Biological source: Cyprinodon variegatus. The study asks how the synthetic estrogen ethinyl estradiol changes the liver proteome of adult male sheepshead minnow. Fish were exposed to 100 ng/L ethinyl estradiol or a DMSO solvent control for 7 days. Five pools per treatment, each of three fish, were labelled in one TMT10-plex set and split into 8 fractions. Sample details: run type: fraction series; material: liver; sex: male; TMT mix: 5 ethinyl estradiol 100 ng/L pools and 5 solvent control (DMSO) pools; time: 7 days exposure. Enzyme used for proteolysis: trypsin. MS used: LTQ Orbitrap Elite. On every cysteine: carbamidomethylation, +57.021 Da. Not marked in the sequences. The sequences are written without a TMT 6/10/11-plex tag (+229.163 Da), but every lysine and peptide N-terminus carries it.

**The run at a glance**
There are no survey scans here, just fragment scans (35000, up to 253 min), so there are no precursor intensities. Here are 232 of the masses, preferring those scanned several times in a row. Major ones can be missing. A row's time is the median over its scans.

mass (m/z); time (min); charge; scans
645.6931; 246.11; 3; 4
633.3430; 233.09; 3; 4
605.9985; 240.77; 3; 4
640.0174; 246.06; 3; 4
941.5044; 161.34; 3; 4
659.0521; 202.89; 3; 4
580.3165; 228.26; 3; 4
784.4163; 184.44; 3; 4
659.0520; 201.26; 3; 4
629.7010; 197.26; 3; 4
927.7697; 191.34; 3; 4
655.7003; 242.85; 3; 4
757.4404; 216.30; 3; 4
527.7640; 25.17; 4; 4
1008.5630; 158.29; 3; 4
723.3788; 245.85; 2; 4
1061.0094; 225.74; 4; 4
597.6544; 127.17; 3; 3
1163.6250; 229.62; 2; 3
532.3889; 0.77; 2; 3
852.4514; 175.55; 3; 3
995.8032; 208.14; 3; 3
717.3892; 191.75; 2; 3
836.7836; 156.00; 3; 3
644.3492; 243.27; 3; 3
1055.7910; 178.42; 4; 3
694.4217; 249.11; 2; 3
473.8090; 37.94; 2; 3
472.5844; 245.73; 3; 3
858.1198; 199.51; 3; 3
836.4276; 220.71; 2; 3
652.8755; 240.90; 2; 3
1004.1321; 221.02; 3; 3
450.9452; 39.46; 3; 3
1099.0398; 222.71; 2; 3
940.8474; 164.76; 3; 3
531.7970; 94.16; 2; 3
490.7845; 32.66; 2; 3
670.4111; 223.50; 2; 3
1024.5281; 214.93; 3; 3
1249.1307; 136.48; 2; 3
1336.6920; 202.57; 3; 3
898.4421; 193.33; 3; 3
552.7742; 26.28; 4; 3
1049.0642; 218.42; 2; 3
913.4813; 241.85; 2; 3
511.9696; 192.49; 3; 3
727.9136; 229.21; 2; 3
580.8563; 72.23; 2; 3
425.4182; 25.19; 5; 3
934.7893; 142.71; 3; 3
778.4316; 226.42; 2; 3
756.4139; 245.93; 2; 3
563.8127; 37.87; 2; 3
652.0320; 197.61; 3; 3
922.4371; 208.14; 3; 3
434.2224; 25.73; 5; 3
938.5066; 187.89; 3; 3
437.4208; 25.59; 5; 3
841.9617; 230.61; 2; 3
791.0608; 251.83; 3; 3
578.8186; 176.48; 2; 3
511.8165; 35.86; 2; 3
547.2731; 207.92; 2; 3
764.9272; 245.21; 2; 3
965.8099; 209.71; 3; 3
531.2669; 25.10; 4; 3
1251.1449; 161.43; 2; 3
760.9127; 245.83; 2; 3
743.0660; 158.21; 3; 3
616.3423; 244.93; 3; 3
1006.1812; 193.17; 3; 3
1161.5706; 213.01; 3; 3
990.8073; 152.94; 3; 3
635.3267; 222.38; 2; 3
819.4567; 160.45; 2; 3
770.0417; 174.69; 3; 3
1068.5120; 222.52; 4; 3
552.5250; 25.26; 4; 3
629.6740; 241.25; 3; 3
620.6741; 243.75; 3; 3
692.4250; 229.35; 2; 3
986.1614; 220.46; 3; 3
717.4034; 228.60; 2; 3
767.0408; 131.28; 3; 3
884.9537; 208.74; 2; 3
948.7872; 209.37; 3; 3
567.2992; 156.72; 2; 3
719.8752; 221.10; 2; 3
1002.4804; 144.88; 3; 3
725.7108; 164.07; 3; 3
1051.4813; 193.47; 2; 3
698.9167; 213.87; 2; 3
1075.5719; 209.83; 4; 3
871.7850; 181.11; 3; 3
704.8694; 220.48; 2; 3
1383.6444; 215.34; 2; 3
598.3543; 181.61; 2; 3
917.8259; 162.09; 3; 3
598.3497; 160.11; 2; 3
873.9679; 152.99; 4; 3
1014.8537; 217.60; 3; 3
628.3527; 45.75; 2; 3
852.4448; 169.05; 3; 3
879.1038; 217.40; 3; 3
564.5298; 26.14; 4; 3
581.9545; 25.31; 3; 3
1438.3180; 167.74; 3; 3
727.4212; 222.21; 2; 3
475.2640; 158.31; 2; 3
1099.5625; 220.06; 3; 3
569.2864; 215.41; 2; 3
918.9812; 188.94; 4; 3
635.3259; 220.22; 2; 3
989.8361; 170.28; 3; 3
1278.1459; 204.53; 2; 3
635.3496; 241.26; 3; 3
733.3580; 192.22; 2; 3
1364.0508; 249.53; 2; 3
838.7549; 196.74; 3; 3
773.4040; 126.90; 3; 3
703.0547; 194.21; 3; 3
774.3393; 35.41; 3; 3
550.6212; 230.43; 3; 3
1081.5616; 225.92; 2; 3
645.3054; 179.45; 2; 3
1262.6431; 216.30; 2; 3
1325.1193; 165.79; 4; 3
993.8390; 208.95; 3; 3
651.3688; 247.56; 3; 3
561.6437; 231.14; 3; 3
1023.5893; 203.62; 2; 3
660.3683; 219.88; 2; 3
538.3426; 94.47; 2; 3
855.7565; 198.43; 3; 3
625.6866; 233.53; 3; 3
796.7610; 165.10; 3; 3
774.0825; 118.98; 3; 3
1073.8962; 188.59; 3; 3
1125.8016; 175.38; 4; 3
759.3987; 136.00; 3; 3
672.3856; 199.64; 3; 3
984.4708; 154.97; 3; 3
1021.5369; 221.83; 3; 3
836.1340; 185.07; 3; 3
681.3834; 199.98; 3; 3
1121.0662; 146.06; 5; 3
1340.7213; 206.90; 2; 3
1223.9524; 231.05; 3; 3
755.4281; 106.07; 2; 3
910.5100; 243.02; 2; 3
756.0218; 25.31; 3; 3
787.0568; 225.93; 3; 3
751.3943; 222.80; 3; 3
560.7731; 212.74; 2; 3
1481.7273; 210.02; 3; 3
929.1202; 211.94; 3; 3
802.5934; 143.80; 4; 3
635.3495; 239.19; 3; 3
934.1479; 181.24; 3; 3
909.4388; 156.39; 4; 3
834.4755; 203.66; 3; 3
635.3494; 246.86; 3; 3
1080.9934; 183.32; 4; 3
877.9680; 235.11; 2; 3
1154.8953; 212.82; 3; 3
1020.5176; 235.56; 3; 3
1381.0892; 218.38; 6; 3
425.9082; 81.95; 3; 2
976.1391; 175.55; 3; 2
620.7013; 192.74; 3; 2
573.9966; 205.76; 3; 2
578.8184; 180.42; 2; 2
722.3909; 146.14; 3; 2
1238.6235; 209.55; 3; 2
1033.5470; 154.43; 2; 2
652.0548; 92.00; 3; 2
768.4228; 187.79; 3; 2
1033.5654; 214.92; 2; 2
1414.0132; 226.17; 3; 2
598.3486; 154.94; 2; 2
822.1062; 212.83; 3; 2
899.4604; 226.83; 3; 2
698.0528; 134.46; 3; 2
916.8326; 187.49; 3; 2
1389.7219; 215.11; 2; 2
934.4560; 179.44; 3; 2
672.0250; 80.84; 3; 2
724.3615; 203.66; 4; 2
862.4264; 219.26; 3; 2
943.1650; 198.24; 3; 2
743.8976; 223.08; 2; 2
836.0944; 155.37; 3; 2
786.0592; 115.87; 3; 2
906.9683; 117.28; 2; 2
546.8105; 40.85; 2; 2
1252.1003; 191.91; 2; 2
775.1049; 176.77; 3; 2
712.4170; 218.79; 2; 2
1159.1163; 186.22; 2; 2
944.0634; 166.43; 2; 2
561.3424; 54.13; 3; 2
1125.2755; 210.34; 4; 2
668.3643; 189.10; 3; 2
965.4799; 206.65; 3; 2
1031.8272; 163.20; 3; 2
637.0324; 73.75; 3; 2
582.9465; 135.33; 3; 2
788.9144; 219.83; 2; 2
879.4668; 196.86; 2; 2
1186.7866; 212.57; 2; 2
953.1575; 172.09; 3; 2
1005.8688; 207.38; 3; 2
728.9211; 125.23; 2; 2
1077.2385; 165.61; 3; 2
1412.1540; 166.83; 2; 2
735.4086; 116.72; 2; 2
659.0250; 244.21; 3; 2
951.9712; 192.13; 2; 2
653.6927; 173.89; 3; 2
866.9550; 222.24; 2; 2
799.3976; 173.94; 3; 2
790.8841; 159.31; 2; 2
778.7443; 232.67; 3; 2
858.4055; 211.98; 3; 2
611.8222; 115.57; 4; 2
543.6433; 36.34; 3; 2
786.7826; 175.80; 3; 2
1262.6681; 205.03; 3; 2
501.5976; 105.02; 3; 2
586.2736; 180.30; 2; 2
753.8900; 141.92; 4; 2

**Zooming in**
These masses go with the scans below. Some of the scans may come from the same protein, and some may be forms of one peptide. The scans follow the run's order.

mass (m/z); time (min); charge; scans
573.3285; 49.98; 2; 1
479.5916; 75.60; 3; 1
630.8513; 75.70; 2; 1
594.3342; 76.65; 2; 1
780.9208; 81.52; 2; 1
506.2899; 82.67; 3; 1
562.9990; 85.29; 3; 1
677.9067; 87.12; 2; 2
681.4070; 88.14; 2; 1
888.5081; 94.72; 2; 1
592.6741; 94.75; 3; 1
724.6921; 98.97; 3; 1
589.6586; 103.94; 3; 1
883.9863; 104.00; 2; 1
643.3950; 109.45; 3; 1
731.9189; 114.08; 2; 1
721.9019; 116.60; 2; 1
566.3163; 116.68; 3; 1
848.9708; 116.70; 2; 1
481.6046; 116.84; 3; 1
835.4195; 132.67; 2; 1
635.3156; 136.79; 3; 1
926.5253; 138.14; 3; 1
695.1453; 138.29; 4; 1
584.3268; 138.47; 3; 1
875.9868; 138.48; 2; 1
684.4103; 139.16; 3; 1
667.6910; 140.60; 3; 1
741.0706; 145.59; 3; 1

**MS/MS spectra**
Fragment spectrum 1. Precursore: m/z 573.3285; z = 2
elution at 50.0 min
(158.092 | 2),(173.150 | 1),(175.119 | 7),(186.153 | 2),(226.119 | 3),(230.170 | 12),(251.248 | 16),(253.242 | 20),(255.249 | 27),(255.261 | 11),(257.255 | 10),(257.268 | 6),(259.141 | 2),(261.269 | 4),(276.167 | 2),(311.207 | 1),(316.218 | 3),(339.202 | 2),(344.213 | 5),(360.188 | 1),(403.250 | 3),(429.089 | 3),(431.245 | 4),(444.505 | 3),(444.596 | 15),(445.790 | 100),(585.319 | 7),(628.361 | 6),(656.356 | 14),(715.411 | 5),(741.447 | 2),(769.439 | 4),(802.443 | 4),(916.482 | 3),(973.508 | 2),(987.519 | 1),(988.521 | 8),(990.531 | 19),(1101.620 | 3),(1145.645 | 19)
Peak annotations:
ion	m/z
p	1145.645
b5	656.356
intact tag	230.170
y1	175.119
b4	585.319
a5	628.361
y7	715.411
b1	344.213
b2	431.245
y8	802.443
b6	769.439
a2	403.250
a1	316.218
y2-NH3	259.141
y1-NH3	158.092
y2	276.167
a6	741.447
y3-NH3	360.188
Putative peptide: NSPGALTTR, 99%

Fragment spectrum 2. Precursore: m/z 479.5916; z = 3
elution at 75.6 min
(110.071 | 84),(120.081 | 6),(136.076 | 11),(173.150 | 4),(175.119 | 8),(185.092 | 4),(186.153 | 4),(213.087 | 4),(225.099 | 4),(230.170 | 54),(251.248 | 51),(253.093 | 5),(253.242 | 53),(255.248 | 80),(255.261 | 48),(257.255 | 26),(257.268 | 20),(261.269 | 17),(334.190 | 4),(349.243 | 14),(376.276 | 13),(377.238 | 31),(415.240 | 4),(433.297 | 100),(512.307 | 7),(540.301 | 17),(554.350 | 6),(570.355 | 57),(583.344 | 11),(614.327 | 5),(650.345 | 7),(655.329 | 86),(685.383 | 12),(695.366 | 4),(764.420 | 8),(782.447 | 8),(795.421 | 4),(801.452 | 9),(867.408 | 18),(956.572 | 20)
Peak annotations:
ion	m/z
y2	433.297
b3	655.329
Imm-H	110.071
y3	570.355
intact tag	230.170
b1	377.238
b5	867.408
b2	540.301
a1	349.243
y1	376.276
y4	685.383
Imm-Y	136.076
y5-H2O	764.420
a2	512.307
Imm-F	120.081
int. DH	253.093
y4-H2O(2+)	334.190
int. DP-CO	185.092
int. DH-CO	225.099
int. DP	213.087
Putative peptide: FYDPDHGK, 99%

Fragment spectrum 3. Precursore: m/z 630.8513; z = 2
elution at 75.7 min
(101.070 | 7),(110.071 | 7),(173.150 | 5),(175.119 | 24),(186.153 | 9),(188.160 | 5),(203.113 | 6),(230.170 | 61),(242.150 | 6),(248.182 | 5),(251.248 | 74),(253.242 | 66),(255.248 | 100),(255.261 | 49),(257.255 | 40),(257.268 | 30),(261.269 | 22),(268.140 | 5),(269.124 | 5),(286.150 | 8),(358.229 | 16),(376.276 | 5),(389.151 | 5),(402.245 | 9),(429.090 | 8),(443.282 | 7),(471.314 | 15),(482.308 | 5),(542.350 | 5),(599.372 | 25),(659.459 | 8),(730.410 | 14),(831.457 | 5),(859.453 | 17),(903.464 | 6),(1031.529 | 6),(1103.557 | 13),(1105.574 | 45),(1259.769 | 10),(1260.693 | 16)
Peak annotations:
ion	m/z
intact tag	230.170
b3	599.372
y1	175.119
b5	859.453
b1	358.229
p	1260.693
b2	471.314
b4	730.410
y3	402.245
y2-NH3	286.150
Imm-Q	101.070
y7	903.464
a5	831.457
Putative peptide: QLQMEVQR, 85%

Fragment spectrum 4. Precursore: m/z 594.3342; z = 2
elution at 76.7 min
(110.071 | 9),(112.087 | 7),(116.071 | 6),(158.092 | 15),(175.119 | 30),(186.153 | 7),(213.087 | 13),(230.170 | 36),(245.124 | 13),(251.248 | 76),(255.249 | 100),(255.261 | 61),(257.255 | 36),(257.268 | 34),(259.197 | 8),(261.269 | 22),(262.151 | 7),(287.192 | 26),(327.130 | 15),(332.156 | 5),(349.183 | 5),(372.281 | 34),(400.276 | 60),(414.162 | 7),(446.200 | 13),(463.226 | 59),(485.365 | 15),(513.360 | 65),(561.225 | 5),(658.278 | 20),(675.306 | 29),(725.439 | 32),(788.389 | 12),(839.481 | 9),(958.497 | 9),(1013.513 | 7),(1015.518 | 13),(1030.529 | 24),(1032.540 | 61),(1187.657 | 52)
Peak annotations:
ion	m/z
b3	513.360
b2	400.276
y4	463.226
p	1187.657
intact tag	230.170
a2	372.281
b5	725.439
y1	175.119
y6	675.306
b1	287.192
y6-NH3	658.278
a3	485.365
int. PDN	327.130
y1-NH3	158.092
y2-NH3	245.124
y4-NH3	446.200
int. PD	213.087
y7	788.389
b6	839.481
a1	259.197
int. PDNS	414.162
y2	262.151
Imm-R-NH3	112.087
y5-NH3	561.225
y3-NH3	332.156
y3	349.183
Putative peptide: GLLPDNSSR, 99%

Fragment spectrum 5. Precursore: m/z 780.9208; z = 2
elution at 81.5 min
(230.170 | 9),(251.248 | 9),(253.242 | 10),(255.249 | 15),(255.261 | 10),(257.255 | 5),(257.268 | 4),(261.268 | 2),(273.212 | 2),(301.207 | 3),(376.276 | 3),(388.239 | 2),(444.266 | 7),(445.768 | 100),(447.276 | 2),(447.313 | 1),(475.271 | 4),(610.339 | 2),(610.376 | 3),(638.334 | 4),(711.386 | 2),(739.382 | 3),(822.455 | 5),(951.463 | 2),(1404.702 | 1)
Peak annotations:
ion	m/z
intact tag	230.170
y5	822.455
b4	638.334
b3	475.271
y3	610.376
b5	739.382
y1	376.276
b1	301.207
b7	951.463
a4	610.339
b2	388.239
a1	273.212
a3	447.276
a5	711.386
y2	447.313
Putative peptide: ASSYTPDYAK, 99%

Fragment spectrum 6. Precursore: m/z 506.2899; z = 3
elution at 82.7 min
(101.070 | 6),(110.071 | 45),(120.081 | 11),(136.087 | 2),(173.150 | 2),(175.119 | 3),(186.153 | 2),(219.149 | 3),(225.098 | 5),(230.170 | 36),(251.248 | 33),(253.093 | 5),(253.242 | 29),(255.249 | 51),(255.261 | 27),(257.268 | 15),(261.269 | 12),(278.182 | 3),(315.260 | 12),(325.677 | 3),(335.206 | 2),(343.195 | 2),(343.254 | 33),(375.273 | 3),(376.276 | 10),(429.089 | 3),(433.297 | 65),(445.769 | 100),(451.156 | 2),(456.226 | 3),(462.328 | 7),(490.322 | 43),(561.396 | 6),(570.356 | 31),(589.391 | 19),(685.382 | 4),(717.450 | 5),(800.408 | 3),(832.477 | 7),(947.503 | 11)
Peak annotations:
ion	m/z
y2	433.297
Imm-H	110.071
b2	490.322
intact tag	230.170
b1	343.254
y3	570.356
b3	589.391
a1	315.260
Imm-F	120.081
b6	947.503
y1	376.276
b5	832.477
a2	462.328
Imm-Q	101.070
a3	561.396
int. DH	253.093
b4	717.450
int. DH-CO	225.098
y4	685.382
y5	800.408
y6-NH3(2+)	456.226
y4(2+)	343.195
Putative peptide: LFVQDDHGK, 99%

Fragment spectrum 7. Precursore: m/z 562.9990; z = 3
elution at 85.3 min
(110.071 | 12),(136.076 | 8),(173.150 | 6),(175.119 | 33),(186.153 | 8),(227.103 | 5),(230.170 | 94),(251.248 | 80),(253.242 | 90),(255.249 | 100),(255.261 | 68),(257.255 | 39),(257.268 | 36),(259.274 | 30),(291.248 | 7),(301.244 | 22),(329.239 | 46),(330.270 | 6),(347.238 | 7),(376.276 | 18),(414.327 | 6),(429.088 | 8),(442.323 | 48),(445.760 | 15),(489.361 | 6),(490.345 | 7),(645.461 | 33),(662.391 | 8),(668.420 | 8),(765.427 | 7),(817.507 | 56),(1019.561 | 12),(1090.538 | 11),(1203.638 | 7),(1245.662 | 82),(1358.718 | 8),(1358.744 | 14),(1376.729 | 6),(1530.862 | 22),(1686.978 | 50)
Peak annotations:
ion	m/z
intact tag	230.170
y9	1245.662
y5	817.507
p	1686.978
b2	442.323
b1	329.239
y1	175.119
y3	645.461
a1	301.244
y10	1358.744
y7	1019.561
b4	668.420
a2	414.327
Putative peptide: VLPESDGDKLR, 99%

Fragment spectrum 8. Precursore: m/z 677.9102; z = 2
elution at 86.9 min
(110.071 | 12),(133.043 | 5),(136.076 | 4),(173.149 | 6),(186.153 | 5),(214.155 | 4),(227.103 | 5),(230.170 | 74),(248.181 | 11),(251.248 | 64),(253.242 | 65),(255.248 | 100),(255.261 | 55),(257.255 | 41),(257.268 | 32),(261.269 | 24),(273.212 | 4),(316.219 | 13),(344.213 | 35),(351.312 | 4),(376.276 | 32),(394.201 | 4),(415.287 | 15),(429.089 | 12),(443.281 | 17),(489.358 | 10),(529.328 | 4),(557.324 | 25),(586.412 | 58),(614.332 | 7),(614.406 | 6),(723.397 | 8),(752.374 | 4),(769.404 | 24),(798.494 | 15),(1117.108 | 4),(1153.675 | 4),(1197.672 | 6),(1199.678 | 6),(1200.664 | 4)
Peak annotations:
ion	m/z
intact tag	230.170
y3	586.412
b1	344.213
y1	376.276
b3	557.324
b5	769.404
b2	443.281
a2	415.287
y5	798.494
a1	316.219
y2	489.358
b5-NH3	752.374
a3	529.328
Putative peptide: NVNPDPLK, 99%

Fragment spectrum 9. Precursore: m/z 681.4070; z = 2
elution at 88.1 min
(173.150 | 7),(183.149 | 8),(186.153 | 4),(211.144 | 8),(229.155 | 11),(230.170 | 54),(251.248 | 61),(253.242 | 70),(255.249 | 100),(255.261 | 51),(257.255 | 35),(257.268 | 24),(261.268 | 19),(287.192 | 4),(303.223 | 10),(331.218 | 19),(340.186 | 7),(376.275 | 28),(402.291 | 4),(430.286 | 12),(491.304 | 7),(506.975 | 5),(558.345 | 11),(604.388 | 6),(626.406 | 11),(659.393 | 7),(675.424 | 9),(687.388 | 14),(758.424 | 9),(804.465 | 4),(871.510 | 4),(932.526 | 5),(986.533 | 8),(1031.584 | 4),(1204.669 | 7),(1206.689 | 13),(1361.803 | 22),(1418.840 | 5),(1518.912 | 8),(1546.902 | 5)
Peak annotations:
ion	m/z
intact tag	230.170
y1	376.275
p	1361.803
b1	331.218
b4	687.388
b2	430.286
b3	558.345
a1	303.223
y4	675.424
b5	758.424
b7	986.533
y2	491.304
a4	659.393
y3	604.388
y6	932.526
y5	804.465
a2	402.291
y7	1031.584
b6	871.510
Putative peptide: TVQEALDK, 99%

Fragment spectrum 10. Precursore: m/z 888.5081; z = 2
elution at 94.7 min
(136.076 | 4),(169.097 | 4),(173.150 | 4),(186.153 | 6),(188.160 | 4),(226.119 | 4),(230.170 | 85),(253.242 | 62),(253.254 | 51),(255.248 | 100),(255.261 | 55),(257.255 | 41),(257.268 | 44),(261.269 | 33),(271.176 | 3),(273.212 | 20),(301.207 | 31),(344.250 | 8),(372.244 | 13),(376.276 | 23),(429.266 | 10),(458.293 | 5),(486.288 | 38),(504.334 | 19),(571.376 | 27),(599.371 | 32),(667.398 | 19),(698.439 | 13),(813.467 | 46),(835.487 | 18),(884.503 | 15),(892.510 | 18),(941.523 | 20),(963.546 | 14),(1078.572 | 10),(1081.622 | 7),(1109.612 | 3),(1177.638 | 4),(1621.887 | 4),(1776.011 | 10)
Peak annotations:
ion	m/z
intact tag	230.170
b7	813.467
b4	486.288
b5	599.371
b1	301.207
a5	571.376
y1	376.276
a1	273.212
b9	941.523
y2	504.334
y3	667.398
y6	892.510
y5	835.487
b8	884.503
y7	963.546
b2	372.244
b6	698.439
b3	429.266
p	1776.011
y8	1078.572
a2	344.250
a11	1081.622
a4	458.293
int. PA	169.097
y9	1177.638
int. AGP	226.119
Imm-Y	136.076
b11	1109.612
Putative peptide: AAGGIVDAGPAYQK, 99%

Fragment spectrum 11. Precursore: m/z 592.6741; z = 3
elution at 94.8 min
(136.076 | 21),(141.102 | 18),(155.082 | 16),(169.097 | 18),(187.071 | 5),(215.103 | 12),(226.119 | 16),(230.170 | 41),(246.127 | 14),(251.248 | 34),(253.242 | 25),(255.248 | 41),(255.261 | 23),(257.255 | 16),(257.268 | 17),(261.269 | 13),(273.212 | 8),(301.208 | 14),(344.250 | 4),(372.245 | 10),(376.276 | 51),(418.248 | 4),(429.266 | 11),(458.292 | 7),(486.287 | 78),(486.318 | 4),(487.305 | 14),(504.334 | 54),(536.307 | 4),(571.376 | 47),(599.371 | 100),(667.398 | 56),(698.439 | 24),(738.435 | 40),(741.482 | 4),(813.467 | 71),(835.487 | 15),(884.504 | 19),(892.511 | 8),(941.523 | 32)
Same neutral mass as scan 10, in a different charge state and at about the same time. Recurring here: that scan's b7, b8, b9, y1, y2, y3, y5 and y6.
Peak annotations:
ion	m/z
b5	599.371
b4	486.287
b7	813.467
y3	667.398
y2	504.334
y1	376.276
a5	571.376
intact tag	230.170
y4	738.435
b9	941.523
b6	698.439
Imm-Y	136.076
b8	884.504
int. PA-CO	141.102
int. PA	169.097
int. GP	155.082
int. AGP	226.119
y5	835.487
y2-NH3	487.305
b1	301.208
int. VD	215.103
b3	429.266
b2	372.245
a1	273.212
y6	892.511
a4	458.292
int. DA	187.071
y5(2+)	418.248
a2	344.250
Putative peptide: AAGGIVDAGPAYQK, 99%

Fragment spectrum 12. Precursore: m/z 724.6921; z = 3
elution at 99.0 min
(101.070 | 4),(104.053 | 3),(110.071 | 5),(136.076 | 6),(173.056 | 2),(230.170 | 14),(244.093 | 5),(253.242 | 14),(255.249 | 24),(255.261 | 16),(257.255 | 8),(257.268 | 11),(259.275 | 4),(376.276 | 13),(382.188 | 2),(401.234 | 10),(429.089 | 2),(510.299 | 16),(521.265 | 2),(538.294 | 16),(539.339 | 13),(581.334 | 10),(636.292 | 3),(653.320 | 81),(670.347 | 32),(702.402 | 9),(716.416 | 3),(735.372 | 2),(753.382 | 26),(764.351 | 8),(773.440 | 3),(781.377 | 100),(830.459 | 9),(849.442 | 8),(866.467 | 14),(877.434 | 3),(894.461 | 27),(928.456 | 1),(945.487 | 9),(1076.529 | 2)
Peak annotations:
ion	m/z
b5	781.377
b4	653.320
b6	894.461
a5	753.382
a3	510.299
b3	538.294
intact tag	230.170
a6	866.467
y2	539.339
y1	376.276
b2	401.234
y6	945.487
y5	830.459
y3	702.402
b5-NH3	764.351
Imm-Y	136.076
int. DQ	244.093
Imm-H	110.071
Imm-Q	101.070
b6-NH3	877.434
b4-NH3	636.292
Imm-M	104.053
y4	773.440
y7	1076.529
b5-H2O(2+)	382.188
int. N[Deamidated]G	173.056
b3-NH3	521.265
y6-NH3	928.456
Putative peptide: GNHDQLMAMN[Deamidated]GAYYK, 99%

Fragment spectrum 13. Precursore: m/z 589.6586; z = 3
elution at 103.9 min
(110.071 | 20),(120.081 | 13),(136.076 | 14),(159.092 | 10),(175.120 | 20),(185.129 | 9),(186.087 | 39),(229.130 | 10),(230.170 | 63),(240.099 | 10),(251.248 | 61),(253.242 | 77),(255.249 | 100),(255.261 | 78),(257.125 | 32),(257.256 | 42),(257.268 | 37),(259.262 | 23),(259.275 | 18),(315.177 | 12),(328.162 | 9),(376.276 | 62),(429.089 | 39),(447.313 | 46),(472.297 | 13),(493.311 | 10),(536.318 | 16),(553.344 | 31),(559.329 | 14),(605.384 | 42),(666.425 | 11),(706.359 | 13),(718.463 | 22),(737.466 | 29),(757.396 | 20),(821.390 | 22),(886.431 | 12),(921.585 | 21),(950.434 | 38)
Peak annotations:
ion	m/z
intact tag	230.170
y1	376.276
y2	447.313
y4	605.384
b6	950.434
y5	718.463
b5	821.390
b5-CH4SO	757.396
b3	559.329
b4	706.359
b2	472.297
b6-CH4SO	886.431
Putative peptide: EISM[Oxidation]DEVISAAK, 99%

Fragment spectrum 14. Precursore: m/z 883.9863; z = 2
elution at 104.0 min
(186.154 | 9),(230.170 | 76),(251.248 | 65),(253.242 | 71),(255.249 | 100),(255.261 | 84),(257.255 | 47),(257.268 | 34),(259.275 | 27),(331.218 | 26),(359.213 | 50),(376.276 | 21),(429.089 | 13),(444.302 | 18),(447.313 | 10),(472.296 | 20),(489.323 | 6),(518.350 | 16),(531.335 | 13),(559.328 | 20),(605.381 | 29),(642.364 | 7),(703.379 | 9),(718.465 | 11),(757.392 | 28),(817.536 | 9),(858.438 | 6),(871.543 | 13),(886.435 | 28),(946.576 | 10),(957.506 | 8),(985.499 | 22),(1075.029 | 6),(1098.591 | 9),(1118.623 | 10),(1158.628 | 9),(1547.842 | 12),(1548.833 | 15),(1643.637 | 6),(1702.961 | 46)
The same neutral mass as scan 13, at another charge and at about the same time. Shared peaks include scan 13's b2, b3, y1, y2, y4 and y5.
Peak annotations:
ion	m/z
intact tag	230.170
b1	359.213
y4	605.381
b6-CH4SO	886.435
b5-CH4SO	757.392
a1	331.218
b7-CH4SO	985.499
y1	376.276
b3	559.328
b2	472.296
a2	444.302
y3	518.350
a3	531.335
y5	718.465
y7	946.576
y2	447.313
y6	817.536
b8-CH4SO	1098.591
b4-CH4SO	642.364
Putative peptide: EISM[Oxidation]DEVISAAK, 99%

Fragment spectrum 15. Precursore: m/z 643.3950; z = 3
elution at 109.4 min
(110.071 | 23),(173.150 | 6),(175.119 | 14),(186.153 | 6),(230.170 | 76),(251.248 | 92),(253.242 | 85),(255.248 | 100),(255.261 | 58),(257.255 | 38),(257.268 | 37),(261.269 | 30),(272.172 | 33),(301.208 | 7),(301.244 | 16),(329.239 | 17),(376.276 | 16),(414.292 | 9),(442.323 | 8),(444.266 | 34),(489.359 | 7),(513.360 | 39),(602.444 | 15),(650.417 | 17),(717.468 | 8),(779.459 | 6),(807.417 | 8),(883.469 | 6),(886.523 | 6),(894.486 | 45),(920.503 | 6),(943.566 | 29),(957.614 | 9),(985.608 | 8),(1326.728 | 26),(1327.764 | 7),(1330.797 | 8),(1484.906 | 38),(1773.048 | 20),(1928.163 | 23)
Peak annotations:
ion	m/z
intact tag	230.170
y9	1484.906
b2	444.266
y6	943.566
b8	1326.728
p	1928.163
b1	329.239
y1	376.276
a1	301.244
y3	602.444
a5	957.614
b5	985.608
y4	717.468
y2	489.359
int. PSKPED	883.469
Putative peptide: VDPSKPEDLLK, 99%

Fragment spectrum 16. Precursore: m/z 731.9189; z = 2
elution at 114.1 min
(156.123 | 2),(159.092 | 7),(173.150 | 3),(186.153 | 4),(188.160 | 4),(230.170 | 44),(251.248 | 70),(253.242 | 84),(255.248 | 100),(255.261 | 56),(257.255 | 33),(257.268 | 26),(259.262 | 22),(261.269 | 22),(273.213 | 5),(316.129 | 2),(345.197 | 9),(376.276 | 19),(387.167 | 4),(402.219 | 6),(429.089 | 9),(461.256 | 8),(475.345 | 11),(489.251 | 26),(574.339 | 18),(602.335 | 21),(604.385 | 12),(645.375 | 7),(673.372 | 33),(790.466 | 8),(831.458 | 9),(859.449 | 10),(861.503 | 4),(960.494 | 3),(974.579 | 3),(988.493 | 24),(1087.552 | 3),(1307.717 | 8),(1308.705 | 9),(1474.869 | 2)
Peak annotations:
ion	m/z
intact tag	230.170
b5	673.372
b3	489.251
b7	988.493
b4	602.335
y1	376.276
a4	574.339
y3	604.385
y2	475.345
b6	859.449
a6	831.458
b1	345.197
y4	790.466
a3	461.256
Imm-W	159.092
a5	645.375
b2	402.219
y5	861.503
int. AWE	387.167
b8	1087.552
a7	960.494
y6	974.579
Putative peptide: DGSLAWEVK, 99%

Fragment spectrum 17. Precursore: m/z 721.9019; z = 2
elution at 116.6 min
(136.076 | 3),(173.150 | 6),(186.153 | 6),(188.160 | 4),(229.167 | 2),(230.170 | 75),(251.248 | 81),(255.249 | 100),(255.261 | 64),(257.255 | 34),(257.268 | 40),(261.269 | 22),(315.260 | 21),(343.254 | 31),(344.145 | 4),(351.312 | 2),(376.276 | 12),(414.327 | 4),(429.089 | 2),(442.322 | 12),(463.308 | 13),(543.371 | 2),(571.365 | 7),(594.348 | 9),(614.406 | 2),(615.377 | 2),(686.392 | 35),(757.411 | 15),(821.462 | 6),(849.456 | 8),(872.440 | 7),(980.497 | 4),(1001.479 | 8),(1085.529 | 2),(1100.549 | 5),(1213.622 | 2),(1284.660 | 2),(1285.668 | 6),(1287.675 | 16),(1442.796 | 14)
Peak annotations:
ion	m/z
intact tag	230.170
b4	686.392
b1	343.254
a1	315.260
y4	757.411
p	1442.796
y2	463.308
y1	376.276
b2	442.322
y3	594.348
b5	849.456
y6	1001.479
y5	872.440
b3	571.365
a5	821.462
y7	1100.549
int. VED	344.145
a2	414.327
b6	980.497
Imm-Y	136.076
a3	543.371
Putative peptide: LVEDYMSK, 99%

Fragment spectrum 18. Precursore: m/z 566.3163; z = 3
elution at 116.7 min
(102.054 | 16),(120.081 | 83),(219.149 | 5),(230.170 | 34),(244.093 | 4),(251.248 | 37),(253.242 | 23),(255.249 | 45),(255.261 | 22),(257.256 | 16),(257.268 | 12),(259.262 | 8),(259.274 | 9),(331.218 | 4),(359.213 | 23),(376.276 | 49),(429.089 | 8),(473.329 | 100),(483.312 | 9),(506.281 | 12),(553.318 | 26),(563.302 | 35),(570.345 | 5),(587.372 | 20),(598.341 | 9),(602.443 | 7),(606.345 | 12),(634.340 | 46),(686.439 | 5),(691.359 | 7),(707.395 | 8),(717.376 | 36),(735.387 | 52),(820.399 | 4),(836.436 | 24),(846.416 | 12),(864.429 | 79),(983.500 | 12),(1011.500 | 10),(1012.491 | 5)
Peak annotations:
ion	m/z
y2	473.329
Imm-F	120.081
b6	864.429
b5	735.387
y1	376.276
b4	634.340
b5-H2O	717.376
b3	563.302
intact tag	230.170
a6	836.436
b1	359.213
y3	587.372
Imm-E	102.054
b6-H2O	846.416
a7	983.500
b2	506.281
a4	606.345
b7	1011.500
a5	707.395
y4	686.439
y3-NH3	570.345
a1	331.218
Putative peptide: EFGATEFVNPK, 99%

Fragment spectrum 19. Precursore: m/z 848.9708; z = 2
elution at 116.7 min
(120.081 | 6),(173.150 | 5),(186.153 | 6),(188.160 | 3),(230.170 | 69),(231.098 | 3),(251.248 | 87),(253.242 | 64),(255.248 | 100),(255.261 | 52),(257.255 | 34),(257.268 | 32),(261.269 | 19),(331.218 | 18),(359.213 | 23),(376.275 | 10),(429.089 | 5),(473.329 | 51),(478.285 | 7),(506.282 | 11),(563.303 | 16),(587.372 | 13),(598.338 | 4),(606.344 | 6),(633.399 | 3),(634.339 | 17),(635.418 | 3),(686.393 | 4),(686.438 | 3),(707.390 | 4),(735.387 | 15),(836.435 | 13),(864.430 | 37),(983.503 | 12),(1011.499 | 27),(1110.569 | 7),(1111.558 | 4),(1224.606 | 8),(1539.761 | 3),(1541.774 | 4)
Same neutral mass as scan 18, in a different charge state and at about the same time. Recurring here: scan 18's b4, b5, b6, b7, y1, y2, y3 and y4.
Peak annotations:
ion	m/z
intact tag	230.170
y2	473.329
b6	864.430
b7	1011.499
b1	359.213
a1	331.218
b4	634.339
b3	563.303
b5	735.387
a6	836.435
y3	587.372
a7	983.503
b2	506.282
y1	376.275
b9	1224.606
b8	1110.569
a2	478.285
a4	606.344
Imm-F	120.081
a5	707.390
y4	686.438
Putative peptide: EFGATEFVNPK, 99%

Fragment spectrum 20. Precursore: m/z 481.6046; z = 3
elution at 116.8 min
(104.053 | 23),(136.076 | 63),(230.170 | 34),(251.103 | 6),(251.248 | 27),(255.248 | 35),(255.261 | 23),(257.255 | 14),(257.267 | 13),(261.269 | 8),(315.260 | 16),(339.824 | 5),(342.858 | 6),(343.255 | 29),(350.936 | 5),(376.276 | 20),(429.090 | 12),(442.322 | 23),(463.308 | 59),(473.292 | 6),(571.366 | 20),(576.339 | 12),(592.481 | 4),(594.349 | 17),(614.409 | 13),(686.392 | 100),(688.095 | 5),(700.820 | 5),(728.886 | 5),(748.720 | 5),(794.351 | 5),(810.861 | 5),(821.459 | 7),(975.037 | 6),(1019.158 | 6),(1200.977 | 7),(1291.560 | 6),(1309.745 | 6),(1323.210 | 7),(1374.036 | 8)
Same neutral mass as scan 17, at another charge and at about the same time. Recurring here: scan 17's b1, b2, b3, b4, y1, y2 and y3.
Peak annotations:
ion	m/z
b4	686.392
Imm-Y	136.076
y2	463.308
intact tag	230.170
b1	343.255
Imm-M	104.053
b2	442.322
y1	376.276
b3	571.366
y3	594.349
a1	315.260
y3-H2O	576.339
Putative peptide: LVEDYMSK, 99%

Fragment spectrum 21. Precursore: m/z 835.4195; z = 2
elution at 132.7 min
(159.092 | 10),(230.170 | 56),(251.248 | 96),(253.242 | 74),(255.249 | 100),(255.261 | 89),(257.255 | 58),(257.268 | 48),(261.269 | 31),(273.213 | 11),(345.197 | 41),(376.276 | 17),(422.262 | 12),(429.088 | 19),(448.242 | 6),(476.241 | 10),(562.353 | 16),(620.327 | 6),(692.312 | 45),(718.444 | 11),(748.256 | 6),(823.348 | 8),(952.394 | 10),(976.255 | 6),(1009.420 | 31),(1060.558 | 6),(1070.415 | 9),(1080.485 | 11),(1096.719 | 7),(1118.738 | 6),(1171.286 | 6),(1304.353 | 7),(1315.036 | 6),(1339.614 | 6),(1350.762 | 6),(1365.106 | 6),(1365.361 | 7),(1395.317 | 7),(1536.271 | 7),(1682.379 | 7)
Peak annotations:
ion	m/z
intact tag	230.170
b4	692.312
b1	345.197
b7	1009.420
y1	376.276
y2	562.353
y4	718.444
Imm-W	159.092
b6	952.394
b2	476.241
b5	823.348
a2	448.242
Putative peptide: DMTDMEGVWK, 99%

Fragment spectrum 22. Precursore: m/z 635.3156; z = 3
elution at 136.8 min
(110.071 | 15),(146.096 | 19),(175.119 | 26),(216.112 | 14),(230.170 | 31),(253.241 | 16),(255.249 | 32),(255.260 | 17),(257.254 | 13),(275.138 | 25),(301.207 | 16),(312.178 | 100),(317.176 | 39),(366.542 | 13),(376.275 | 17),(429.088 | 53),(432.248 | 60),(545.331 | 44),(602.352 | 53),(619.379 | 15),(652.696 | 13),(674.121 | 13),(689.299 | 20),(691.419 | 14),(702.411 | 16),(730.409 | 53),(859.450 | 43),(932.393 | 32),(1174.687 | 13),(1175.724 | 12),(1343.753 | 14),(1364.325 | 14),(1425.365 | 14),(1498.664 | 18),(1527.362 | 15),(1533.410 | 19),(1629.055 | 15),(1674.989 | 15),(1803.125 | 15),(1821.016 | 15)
Peak annotations:
ion	m/z
y2	312.178
b2	432.248
b4	602.352
b5	730.409
b3	545.331
b6	859.450
y7	932.393
intact tag	230.170
y1	175.119
y5	689.299
b1	301.207
a5	702.411
Imm-H	110.071
Putative peptide: AMLGQEIGWFDDHR, 99%

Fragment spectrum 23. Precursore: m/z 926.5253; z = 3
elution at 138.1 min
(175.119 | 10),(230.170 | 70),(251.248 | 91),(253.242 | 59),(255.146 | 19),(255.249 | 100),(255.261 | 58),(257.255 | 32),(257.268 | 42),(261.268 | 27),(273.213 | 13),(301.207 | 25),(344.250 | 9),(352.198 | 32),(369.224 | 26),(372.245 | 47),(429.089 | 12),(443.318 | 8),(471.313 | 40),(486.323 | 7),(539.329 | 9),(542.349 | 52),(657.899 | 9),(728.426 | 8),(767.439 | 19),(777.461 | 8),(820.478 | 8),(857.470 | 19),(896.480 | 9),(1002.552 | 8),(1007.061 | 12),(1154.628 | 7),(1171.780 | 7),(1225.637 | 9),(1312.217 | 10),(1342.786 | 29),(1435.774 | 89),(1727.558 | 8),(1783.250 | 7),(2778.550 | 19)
Peak annotations:
ion	m/z
y13	1435.774
intact tag	230.170
b4	542.349
b2	372.245
b3	471.313
y3-NH3	352.198
b9	1342.786
y3	369.224
b1	301.207
y7	767.439
b6	857.470
y2-NH3	255.146
a1	273.213
y1	175.119
y11	1225.637
a2	344.250
y5	539.329
y8	896.480
a3	443.318
b12(2+)	820.478
b5	728.426
int. AGK	486.323
Putative peptide: AAVAWEAGKPLSIEEVEVAPPR, 99%

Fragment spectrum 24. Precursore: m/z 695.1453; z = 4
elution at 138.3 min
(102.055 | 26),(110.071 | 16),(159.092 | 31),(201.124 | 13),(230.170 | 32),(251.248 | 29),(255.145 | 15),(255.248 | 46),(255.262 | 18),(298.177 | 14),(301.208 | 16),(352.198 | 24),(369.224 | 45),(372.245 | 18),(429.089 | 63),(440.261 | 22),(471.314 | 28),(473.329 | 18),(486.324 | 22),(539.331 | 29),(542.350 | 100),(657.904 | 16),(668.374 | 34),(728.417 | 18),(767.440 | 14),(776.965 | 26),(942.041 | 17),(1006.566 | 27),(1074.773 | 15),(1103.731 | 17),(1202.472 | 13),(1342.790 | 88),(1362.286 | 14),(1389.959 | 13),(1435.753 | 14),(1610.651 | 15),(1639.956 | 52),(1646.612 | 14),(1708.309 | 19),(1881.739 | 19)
The same neutral mass as scan 23, at another charge and at about the same time. Recurring here: that scan's b1, b2, b3, b4, b9, y3, y5 and y7.
Peak annotations:
ion	m/z
b4	542.350
b9	1342.790
b12	1639.956
y3	369.224
y6	668.374
intact tag	230.170
Imm-W	159.092
y5	539.331
b3	471.314
b11(2+)	776.965
Imm-E	102.055
y3-NH3	352.198
y4	440.261
int. AGK	486.324
b2	372.245
b1	301.208
y2-NH3	255.145
y7	767.440
int. PLS	298.177
int. LS	201.124
Putative peptide: AAVAWEAGKPLSIEEVEVAPPR, 99%

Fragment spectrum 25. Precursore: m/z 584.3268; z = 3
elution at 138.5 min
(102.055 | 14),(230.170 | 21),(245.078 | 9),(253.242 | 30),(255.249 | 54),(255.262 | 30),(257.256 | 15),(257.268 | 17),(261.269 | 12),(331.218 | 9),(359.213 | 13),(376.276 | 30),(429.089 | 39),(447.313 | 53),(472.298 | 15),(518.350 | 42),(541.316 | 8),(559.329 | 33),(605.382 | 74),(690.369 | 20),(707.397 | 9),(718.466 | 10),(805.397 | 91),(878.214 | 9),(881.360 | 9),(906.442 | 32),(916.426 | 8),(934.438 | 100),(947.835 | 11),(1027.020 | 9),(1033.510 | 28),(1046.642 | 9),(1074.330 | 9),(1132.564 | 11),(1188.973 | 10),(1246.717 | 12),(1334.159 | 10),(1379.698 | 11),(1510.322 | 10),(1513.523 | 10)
Relative to scan 13, the neutral mass is about 16.00 Da lighter. Recurring here: scan 13's b2, b3, y1, y2, y4 and y5. Moved by the same mass: scan 13's b4 to 690.369, b5 to 805.397, b6 to 934.438.
Peak annotations:
ion	m/z
b6	934.438
b5	805.397
y4	605.382
y2	447.313
y3	518.350
b3	559.329
a6	906.442
y1	376.276
b7	1033.510
intact tag	230.170
b4	690.369
b2	472.298
Imm-E	102.055
b1	359.213
y5	718.466
a1	331.218
int. DE	245.078
b3-H2O	541.316
b6-H2O	916.426
Putative peptide: EISMDEVISAAK, 99%

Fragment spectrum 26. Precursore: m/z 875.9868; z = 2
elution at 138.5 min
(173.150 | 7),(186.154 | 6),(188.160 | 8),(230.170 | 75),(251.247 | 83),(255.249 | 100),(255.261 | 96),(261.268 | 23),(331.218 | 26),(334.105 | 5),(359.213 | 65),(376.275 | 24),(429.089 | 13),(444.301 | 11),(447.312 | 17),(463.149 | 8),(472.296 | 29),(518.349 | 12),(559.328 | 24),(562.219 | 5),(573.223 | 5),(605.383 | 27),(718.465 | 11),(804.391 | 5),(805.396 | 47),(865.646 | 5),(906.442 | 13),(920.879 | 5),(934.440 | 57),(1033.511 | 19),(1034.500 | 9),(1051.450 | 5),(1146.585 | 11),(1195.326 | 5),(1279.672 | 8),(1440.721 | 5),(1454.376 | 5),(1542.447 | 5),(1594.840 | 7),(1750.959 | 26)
Same neutral mass as scan 25, at another charge and at about the same time. The peaks in common include scan 25's b5, b6, b7, y1, y2, y3, y4 and y5.
Peak annotations:
ion	m/z
intact tag	230.170
b1	359.213
b6	934.440
b5	805.396
b2	472.296
y4	605.383
a1	331.218
p	1750.959
b3	559.328
y1	376.275
b7	1033.511
y2	447.312
a6	906.442
y3	518.349
b8	1146.585
y5	718.465
a2	444.301
int. SMDE	463.149
y10	1279.672
int. SMD	334.105
Putative peptide: EISMDEVISAAK, 99%

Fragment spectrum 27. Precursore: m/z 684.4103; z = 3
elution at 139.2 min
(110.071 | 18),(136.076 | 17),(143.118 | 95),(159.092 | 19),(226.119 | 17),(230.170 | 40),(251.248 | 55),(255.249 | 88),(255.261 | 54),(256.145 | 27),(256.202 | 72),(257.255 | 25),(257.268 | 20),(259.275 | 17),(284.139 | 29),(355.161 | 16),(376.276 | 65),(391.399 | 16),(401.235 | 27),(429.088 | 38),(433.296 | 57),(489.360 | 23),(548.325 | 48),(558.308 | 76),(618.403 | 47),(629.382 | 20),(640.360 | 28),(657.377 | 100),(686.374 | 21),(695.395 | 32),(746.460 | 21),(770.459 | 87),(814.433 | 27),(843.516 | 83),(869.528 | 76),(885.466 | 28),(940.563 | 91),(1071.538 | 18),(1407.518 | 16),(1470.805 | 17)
Peak annotations:
ion	m/z
b4	657.377
y6	940.563
b5	770.459
y5	843.516
b6	869.528
b3	558.308
y1	376.276
y3	618.403
intact tag	230.170
y2	489.360
y4	746.460
a4	629.382
int. PQ	226.119
int. PQE	355.161
Putative peptide: AEQVLVLEPPQELK, 99%

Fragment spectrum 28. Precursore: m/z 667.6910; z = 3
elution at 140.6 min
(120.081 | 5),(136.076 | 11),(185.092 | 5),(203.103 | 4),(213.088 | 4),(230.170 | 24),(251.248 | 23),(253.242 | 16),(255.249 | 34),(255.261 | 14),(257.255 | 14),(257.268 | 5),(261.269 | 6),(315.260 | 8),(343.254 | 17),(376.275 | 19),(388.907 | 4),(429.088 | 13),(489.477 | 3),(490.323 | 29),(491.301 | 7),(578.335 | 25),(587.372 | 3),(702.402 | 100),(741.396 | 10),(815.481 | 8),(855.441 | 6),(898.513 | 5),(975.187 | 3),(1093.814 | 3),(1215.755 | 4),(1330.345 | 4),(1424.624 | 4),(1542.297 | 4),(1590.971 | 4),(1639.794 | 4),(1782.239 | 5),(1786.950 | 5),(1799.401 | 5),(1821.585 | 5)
Peak annotations:
ion	m/z
y4	702.402
y2	490.323
intact tag	230.170
y1	376.275
b1	343.254
a1	315.260
y3	587.372
Putative peptide: IPVWQQACSDPNK, 90%

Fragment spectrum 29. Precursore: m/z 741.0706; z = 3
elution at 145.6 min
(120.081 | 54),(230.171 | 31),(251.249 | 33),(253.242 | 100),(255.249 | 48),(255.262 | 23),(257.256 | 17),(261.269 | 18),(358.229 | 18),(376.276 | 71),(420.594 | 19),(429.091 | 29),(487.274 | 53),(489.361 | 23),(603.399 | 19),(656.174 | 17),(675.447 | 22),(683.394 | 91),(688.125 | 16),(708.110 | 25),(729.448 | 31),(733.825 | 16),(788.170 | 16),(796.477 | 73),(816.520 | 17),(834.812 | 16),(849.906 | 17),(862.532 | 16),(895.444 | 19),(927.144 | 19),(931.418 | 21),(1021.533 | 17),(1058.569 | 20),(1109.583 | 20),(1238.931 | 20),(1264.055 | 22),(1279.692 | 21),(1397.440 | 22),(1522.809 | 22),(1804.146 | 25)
Peak annotations:
ion	m/z
b4	683.394
b5	796.477
y1	376.276
Imm-F	120.081
b2	487.274
intact tag	230.171
y2	489.361
b7	1058.569
y3	603.399
b1	358.229
Putative peptide: QEPVLFDCSIAENIK, 99%

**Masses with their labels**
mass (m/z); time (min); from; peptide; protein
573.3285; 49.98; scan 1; NSPGALTTR; Bile salt export pump (A0A3Q2GFL9)
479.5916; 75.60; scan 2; FYDPDHGK; Bile salt export pump (A0A3Q2GFL9)
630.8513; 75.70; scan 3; QLQMEVQR; VAMP associated protein B and C (A0A3Q2C884)
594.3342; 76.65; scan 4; GLLPDNSSR; S-(hydroxymethyl)glutathione dehydrogenase (A0A3Q2DLU3)
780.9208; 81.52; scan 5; ASSYTPDYAK; Bile salt export pump (A0A3Q2GFL9)
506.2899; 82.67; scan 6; LFVQDDHGK; Dipeptidyl peptidase 3 (A0A3Q2E713)
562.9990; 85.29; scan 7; VLPESDGDKLR; BAR/IMD domain-containing adapter protein 2 (A0A3Q2DH02)
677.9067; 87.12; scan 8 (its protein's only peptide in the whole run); NVNPDPLK; N(4)-(Beta-N-acetylglucosaminyl)-L-asparaginase (A0A3Q2CE59) (rests on one peptide)
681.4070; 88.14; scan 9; TVQEALDK; Bile salt export pump (A0A3Q2GFL9)
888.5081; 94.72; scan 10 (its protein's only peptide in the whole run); AAGGIVDAGPAYQK; ATP synthase-coupling factor 6, mitochondrial (A0A3Q2EEA9) (rests on one peptide)
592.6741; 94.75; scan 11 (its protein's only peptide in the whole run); AAGGIVDAGPAYQK; ATP synthase-coupling factor 6, mitochondrial (A0A3Q2EEA9) (rests on one peptide)
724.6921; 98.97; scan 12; GNHDQLMAMN[Deamidated]GAYYK; Bile salt export pump (A0A3Q2GFL9)
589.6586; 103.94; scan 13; EISM[Oxidation]DEVISAAK; Bile salt export pump (A0A3Q2GFL9)
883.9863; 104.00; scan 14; EISM[Oxidation]DEVISAAK; Bile salt export pump (A0A3Q2GFL9)
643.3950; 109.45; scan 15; VDPSKPEDLLK; LRP chaperone MESD (A0A3Q2D674)
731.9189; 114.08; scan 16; DGSLAWEVK; LRP chaperone MESD (A0A3Q2D674)
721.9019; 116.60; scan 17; LVEDYMSK; S-(hydroxymethyl)glutathione dehydrogenase (A0A3Q2DLU3)
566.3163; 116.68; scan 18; EFGATEFVNPK; S-(hydroxymethyl)glutathione dehydrogenase (A0A3Q2DLU3)
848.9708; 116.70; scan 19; EFGATEFVNPK; S-(hydroxymethyl)glutathione dehydrogenase (A0A3Q2DLU3)
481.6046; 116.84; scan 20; LVEDYMSK; S-(hydroxymethyl)glutathione dehydrogenase (A0A3Q2DLU3)
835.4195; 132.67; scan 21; DMTDMEGVWK; VAMP associated protein B and C (A0A3Q2C884)
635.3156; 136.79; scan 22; AMLGQEIGWFDDHR; Bile salt export pump (A0A3Q2GFL9)
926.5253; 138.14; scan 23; AAVAWEAGKPLSIEEVEVAPPR; S-(hydroxymethyl)glutathione dehydrogenase (A0A3Q2DLU3)
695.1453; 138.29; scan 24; AAVAWEAGKPLSIEEVEVAPPR; S-(hydroxymethyl)glutathione dehydrogenase (A0A3Q2DLU3)
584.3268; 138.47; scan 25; EISMDEVISAAK; Bile salt export pump (A0A3Q2GFL9)
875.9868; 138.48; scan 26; EISMDEVISAAK; Bile salt export pump (A0A3Q2GFL9)
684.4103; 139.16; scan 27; AEQVLVLEPPQELK; VAMP associated protein B and C (A0A3Q2C884)
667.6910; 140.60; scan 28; IPVWQQACSDPNK; BAR/IMD domain-containing adapter protein 2 (A0A3Q2DH02)
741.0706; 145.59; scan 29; QEPVLFDCSIAENIK; Bile salt export pump (A0A3Q2GFL9)

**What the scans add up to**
- Scans 1, 2, 5, 9, 12, 13, 14, 22, 25, 26 and 29: 8 peptides of Bile salt export pump (A0A3Q2GFL9). These scans cover residues 830-852, 975-984, 1070-1077, 1102-1116, 1123-1134, 1197-1204 and 1239-1253 of its 1262 residues.
- Scans 3, 21 and 27: 3 peptides of VAMP associated protein B and C (A0A3Q2C884). These scans cover residues 4-17, 98-107 and 176-183 of its 247 residues.
- Scans 4, 17, 18, 19, 20, 23 and 24: 4 peptides of S-(hydroxymethyl)glutathione dehydrogenase (A0A3Q2DLU3). These scans cover residues 12-33, 123-131, 236-246 and 333-340 of its 376 residues.
- Scans 7 and 28: 2 peptides of BAR/IMD domain-containing adapter protein 2 (A0A3Q2DH02). These scans cover residues 229-241 and 457-467 of its 546 residues.
- Scans 15 and 16: 2 peptides of LRP chaperone MESD (A0A3Q2D674). These scans cover residues 131-141 and 198-206 of its 272 residues.